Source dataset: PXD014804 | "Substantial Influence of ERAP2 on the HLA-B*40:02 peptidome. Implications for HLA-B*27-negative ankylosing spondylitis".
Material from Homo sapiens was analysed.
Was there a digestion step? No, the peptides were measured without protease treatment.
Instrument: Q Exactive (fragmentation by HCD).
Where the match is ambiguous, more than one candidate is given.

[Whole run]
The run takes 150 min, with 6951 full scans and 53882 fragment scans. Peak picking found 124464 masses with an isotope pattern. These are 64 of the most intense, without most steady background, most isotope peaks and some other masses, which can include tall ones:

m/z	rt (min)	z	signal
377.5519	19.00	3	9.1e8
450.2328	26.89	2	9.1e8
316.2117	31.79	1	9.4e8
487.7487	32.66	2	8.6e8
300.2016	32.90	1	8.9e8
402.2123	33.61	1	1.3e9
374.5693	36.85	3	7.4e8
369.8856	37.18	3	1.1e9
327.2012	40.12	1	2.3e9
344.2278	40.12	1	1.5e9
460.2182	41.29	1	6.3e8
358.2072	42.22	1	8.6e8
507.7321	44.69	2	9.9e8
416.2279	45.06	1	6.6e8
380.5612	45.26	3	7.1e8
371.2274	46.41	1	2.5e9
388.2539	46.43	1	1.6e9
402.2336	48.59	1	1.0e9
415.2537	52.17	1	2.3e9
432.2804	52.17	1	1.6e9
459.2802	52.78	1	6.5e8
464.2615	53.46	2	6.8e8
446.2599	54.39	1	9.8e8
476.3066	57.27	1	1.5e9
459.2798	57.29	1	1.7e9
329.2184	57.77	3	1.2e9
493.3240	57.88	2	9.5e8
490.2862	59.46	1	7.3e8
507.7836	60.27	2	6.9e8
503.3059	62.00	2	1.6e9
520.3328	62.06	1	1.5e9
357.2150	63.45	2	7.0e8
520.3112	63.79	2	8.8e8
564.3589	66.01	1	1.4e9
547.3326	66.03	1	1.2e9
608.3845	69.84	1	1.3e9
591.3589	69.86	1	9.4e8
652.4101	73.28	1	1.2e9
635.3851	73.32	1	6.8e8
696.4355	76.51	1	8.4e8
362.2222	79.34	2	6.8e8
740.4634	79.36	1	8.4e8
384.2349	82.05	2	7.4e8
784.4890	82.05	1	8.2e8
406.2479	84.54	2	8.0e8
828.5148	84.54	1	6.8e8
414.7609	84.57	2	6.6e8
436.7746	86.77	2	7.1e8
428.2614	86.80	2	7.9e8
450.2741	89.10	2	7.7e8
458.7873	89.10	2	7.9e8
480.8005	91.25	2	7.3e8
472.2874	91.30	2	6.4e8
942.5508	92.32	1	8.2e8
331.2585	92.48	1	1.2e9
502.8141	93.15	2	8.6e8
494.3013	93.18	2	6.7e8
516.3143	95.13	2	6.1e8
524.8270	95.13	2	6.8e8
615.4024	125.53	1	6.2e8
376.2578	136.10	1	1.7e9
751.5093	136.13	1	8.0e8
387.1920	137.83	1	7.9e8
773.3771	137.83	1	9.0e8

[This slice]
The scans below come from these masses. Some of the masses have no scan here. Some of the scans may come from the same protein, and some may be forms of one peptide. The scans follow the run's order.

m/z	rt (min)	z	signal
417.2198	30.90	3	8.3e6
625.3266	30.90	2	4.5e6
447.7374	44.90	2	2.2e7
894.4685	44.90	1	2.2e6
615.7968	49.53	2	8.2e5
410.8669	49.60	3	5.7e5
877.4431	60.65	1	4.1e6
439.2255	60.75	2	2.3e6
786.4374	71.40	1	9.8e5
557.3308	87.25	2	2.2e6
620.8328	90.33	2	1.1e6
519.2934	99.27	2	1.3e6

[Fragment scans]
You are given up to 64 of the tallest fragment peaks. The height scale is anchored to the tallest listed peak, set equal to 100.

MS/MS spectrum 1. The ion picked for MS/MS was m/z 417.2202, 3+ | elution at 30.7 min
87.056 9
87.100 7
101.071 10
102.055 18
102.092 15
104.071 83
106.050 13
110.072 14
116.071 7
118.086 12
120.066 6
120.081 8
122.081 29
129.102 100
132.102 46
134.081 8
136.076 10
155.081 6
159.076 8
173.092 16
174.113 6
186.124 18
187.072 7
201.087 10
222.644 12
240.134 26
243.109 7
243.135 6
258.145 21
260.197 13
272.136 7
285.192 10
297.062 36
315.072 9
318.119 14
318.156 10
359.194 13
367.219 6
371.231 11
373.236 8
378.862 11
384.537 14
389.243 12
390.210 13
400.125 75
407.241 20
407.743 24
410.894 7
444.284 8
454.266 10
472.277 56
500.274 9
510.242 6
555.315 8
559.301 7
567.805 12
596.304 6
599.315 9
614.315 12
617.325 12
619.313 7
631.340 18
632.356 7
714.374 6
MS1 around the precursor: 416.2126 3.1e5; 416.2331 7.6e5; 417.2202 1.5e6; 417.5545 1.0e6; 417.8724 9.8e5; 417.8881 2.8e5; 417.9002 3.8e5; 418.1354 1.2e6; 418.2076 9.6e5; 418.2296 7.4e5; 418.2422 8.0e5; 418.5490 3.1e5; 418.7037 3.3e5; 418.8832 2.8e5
Best candidate: KETIM[+15.9949]NQEKL
Estimated confidence: 0.99
Matched peaks: imm(N) at 87.056 | imm(Q) at 101.071 | imm(E) at 102.055 | y(1) at 132.102 | b(2)-H2O at 240.134 | b(2) at 258.145 | y(2) at 260.197 | b(3) at 359.194 | y(3)-H2O at 371.231 | y(3) at 389.243 | a(4) at 444.284 | b(4)-H2O at 454.266 | b(4) at 472.277 | y(4)-NH3 at 500.274 | b(5)-CH4SO at 555.315 | y(5)-NH3 at 614.315 | b(5) at 619.313 | y(5) at 631.340 | y(6)-CH4SO at 714.374

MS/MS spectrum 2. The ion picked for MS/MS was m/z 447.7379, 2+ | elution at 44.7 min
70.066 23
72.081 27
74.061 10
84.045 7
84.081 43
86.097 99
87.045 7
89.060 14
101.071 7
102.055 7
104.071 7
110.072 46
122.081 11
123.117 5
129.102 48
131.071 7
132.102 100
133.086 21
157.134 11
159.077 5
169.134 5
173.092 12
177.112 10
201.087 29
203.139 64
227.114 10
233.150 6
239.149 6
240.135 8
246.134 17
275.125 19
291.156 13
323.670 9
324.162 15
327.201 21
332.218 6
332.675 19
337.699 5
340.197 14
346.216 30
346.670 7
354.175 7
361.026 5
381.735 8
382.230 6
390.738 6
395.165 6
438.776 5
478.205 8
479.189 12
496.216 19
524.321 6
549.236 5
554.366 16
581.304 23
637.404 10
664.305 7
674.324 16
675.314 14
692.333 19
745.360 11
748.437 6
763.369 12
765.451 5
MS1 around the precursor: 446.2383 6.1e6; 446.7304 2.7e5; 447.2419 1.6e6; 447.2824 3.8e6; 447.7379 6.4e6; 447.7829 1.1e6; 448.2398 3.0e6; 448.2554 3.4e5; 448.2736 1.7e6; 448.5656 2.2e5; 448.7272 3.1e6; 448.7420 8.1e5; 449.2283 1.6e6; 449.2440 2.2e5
Best candidate: QEHTPVAL
Estimated confidence: 0.95
Matched peaks: imm(P) at 70.066 | imm(V) at 72.081 | imm(T) at 74.061 | imm(E-H2O) at 84.045 | imm(L/I) at 86.097 | a(1) at 101.071 | imm(E) at 102.055 | imm(H) at 110.072 | y(1) at 132.102 | y(2) at 203.139 | b(6)^2 at 346.670 | b(3) at 395.165 | b(4)-H2O at 478.205 | b(4)-NH3 at 479.189 | b(4) at 496.216 | b(6)-H2O at 674.324 | b(6) at 692.333 | b(7)-H2O at 745.360 | b(7) at 763.369

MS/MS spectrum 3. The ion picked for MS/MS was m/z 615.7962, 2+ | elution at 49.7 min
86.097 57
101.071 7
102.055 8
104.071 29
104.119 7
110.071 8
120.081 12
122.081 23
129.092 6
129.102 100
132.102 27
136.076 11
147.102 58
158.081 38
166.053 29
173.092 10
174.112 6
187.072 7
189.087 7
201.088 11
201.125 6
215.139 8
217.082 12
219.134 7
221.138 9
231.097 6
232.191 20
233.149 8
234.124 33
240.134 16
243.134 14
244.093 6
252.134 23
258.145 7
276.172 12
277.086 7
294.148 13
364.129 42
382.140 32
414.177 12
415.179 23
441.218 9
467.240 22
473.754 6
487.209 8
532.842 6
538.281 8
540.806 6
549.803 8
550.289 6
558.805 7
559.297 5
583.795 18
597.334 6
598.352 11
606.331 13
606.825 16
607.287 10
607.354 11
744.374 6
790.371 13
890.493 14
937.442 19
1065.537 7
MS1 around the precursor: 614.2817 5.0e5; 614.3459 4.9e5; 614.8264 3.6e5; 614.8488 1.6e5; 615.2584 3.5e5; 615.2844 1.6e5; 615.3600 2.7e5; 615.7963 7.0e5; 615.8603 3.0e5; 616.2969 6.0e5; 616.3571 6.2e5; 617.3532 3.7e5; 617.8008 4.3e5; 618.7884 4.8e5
Best candidate: KENDGFVFKM[+15.9949]
Estimated confidence: 0.90
Matched peaks: imm(E) at 102.055 | imm(F) at 120.081 | y(1) at 166.053 | b(2)-H2O at 240.134 | b(2) at 258.145 | y(2) at 294.148 | y(3) at 441.218 | precursor-CH4SO^2 at 583.795 | precursor-NH3^2 at 607.287 | y(6) at 744.374 | b(7) at 790.371 | b(8) at 937.442 | b(9) at 1065.537

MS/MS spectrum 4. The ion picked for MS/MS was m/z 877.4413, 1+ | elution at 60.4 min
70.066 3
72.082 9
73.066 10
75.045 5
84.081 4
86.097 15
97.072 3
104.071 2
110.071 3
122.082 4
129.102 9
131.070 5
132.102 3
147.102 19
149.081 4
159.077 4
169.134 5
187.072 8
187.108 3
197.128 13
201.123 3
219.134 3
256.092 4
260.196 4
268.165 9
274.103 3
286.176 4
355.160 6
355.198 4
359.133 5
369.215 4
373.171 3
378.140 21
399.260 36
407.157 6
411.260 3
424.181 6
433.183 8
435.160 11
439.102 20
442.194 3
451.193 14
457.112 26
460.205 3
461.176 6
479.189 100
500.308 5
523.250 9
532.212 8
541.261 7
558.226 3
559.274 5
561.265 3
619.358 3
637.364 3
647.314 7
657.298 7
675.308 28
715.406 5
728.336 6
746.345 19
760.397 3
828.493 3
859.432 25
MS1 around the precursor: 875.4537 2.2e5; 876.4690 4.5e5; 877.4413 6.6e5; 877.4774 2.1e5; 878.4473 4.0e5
Against scan 2, the neutral mass is about 17.03 Da lighter. Recurring here: that scan's y(1). Shifted by that mass: scan 2's b(3) to 378.140, b(4) to 479.189, b(6) to 675.308, b(7) to 746.345.
Best candidate: [-17.0265]-QEHTPVAL
Estimated confidence: 0.99
Matched peaks: imm(P) at 70.066 | imm(V) at 72.082 | imm(L/I) at 86.097 | imm(H) at 110.071 | y(1) at 132.102 | internal PV-CO at 169.134 | internal PV at 197.128 | internal PVA at 268.165 | internal TPVA at 369.215 | b(3) at 378.140 | y(4) at 399.260 | a(4) at 451.193 | b(4)-H2O at 461.176 | b(4) at 479.189 | y(5) at 500.308 | b(5)-H2O at 558.226 | y(6)-H2O at 619.358 | y(6) at 637.364 | a(6) at 647.314 | b(6)-H2O at 657.298 | b(6) at 675.308 | b(7)-H2O at 728.336 | b(7) at 746.345 | precursor-H2O at 859.432

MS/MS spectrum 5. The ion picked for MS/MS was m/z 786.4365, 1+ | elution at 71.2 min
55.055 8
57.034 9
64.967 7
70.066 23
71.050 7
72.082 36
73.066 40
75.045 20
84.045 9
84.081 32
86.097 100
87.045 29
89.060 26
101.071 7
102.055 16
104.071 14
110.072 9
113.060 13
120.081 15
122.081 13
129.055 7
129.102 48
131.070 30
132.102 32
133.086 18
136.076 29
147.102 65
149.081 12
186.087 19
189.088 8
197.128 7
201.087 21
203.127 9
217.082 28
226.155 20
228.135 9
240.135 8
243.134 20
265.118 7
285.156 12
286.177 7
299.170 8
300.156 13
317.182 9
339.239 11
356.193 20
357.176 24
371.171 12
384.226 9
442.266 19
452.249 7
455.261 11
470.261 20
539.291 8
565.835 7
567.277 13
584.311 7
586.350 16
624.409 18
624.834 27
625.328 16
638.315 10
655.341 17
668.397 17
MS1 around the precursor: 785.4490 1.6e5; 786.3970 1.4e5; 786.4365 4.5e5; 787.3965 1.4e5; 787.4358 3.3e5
Best candidate: AEVGLNAL
Estimated confidence: 0.98
Matched peaks: imm(V) at 72.082 | imm(E-H2O) at 84.045 | imm(L/I) at 86.097 | imm(E) at 102.055 | y(1) at 132.102 | b(2) at 201.087 | internal GLN at 285.156 | y(3)-H2O at 299.170 | b(3) at 300.156 | y(3) at 317.182 | internal GLNA at 356.193 | b(4) at 357.176 | internal VGLN at 384.226 | a(5) at 442.266 | b(5)-H2O at 452.249 | b(5) at 470.261 | b(6)-NH3 at 567.277 | b(6) at 584.311 | y(6) at 586.350 | b(7)-NH3 at 638.315 | b(7) at 655.341

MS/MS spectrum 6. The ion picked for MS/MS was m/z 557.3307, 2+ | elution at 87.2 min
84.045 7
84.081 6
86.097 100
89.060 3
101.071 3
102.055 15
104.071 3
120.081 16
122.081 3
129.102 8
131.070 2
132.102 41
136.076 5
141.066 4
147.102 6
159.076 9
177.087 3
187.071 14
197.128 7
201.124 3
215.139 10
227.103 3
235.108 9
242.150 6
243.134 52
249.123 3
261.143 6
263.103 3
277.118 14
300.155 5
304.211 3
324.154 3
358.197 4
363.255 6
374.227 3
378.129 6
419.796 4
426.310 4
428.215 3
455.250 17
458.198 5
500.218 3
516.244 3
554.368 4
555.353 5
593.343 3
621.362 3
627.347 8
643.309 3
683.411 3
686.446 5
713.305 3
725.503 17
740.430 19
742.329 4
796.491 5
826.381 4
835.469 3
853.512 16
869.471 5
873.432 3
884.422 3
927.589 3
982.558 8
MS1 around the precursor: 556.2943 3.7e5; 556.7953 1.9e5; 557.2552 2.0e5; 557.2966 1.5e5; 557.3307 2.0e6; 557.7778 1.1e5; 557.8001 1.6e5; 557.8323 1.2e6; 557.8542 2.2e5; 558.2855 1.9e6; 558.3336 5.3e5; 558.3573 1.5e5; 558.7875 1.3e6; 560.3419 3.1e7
Best candidate: GELQKAILEL
Estimated confidence: 0.99
Matched peaks: imm(E-H2O) at 84.045 | imm(K-NH3) at 84.081 | imm(L/I) at 86.097 | imm(Q) at 101.071 | imm(E) at 102.055 | y(1) at 132.102 | a(2) at 159.076 | b(2) at 187.071 | internal LQ at 242.150 | y(2)-H2O at 243.134 | y(2) at 261.143 | b(3) at 300.155 | y(3) at 374.227 | internal KAIL at 426.310 | b(4) at 428.215 | b(6) at 627.347 | y(6) at 686.446 | b(7) at 740.430 | y(7)-H2O at 796.491 | b(8) at 853.512 | y(8) at 927.589 | b(9) at 982.558

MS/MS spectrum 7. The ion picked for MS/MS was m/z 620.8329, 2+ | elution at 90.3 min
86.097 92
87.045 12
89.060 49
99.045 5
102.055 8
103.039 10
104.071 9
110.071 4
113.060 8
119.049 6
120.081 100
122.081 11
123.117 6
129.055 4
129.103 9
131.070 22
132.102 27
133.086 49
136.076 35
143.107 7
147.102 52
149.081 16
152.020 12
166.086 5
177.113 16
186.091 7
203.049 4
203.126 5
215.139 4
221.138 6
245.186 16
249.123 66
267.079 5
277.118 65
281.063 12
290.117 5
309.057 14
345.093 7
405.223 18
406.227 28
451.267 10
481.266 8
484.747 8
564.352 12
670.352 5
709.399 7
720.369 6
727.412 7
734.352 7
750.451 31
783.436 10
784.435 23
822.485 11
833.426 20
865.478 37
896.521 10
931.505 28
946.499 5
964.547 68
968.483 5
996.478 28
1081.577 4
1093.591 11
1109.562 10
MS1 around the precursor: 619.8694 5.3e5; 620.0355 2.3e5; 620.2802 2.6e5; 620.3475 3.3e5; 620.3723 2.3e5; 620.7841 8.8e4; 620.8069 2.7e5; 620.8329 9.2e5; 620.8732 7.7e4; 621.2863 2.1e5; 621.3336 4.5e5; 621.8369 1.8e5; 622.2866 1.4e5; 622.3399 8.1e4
Best candidate: FEVDSRVYLL
Estimated confidence: 0.99
Matched peaks: imm(L/I) at 86.097 | imm(E) at 102.055 | imm(F) at 120.081 | y(1) at 132.102 | imm(Y) at 136.076 | y(2) at 245.186 | a(2) at 249.123 | b(2) at 277.118 | b(6) at 734.352 | y(6) at 750.451 | y(7) at 865.478 | y(8) at 964.547 | a(8) at 968.483 | b(8) at 996.478 | y(9) at 1093.591 | b(9) at 1109.562

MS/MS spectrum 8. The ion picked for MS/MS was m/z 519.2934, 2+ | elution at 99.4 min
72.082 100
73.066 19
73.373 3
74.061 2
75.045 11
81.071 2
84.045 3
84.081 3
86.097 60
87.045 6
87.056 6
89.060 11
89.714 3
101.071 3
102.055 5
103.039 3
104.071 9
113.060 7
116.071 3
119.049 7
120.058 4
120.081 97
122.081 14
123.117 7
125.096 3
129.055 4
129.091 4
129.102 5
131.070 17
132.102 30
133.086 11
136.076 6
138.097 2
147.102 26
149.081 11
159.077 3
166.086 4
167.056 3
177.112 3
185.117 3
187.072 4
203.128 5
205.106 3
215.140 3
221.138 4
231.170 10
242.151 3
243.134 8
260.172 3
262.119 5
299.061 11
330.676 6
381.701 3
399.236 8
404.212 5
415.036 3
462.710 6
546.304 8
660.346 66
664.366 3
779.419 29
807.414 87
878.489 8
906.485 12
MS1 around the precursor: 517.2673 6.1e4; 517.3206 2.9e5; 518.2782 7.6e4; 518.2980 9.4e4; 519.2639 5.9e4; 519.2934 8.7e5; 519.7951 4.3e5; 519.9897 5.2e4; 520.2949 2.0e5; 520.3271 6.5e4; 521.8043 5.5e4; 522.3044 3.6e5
Best candidate: REIFNFVL
Estimated confidence: 0.80
Matched peaks: imm(V) at 72.082 | imm(E-H2O) at 84.045 | imm(L/I) at 86.097 | imm(N) at 87.056 | imm(E) at 102.055 | imm(F) at 120.081 | y(1) at 132.102 | internal EI-CO at 215.140 | y(2) at 231.170 | internal EI at 243.134 | internal FN at 262.119 | b(5)^2 at 330.676 | b(3) at 399.236 | b(6)^2 at 404.212 | b(4) at 546.304 | b(5) at 660.346 | a(6) at 779.419 | b(6) at 807.414 | a(7) at 878.489 | b(7) at 906.485

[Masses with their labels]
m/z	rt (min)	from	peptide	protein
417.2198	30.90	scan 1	KETIM[+15.9949]NQEKL	BTF3
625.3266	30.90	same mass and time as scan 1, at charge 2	KETIM[+15.9949]NQEKL	BTF3
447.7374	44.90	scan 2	QEHTPVAL	PPP2R1B
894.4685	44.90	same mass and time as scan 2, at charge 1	QEHTPVAL	PPP2R1B
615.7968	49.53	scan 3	KENDGFVFKM[+15.9949]	CDC25B
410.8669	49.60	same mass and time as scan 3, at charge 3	KENDGFVFKM[+15.9949]	CDC25B
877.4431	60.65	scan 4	[-17.0265]-QEHTPVAL	PPP2R1B
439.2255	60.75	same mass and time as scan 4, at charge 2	[-17.0265]-QEHTPVAL	PPP2R1B
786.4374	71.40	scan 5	AEVGLNAL	PRKDC
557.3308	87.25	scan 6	GELQKAILEL	PRKDC
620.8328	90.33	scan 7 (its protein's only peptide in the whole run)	FEVDSRVYLL	POLR2H (rests on one peptide)
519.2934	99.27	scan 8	REIFNFVL (uncertain)	PRKDC, if the peptide is right

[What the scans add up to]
- Scans 5 and 6: 2 peptides of DNA-dependent protein kinase catalytic subunit (PRKDC, P78527). These scans cover residues 766-773 and 3071-3080 of its 4128 residues. Scan 8 may belong here too.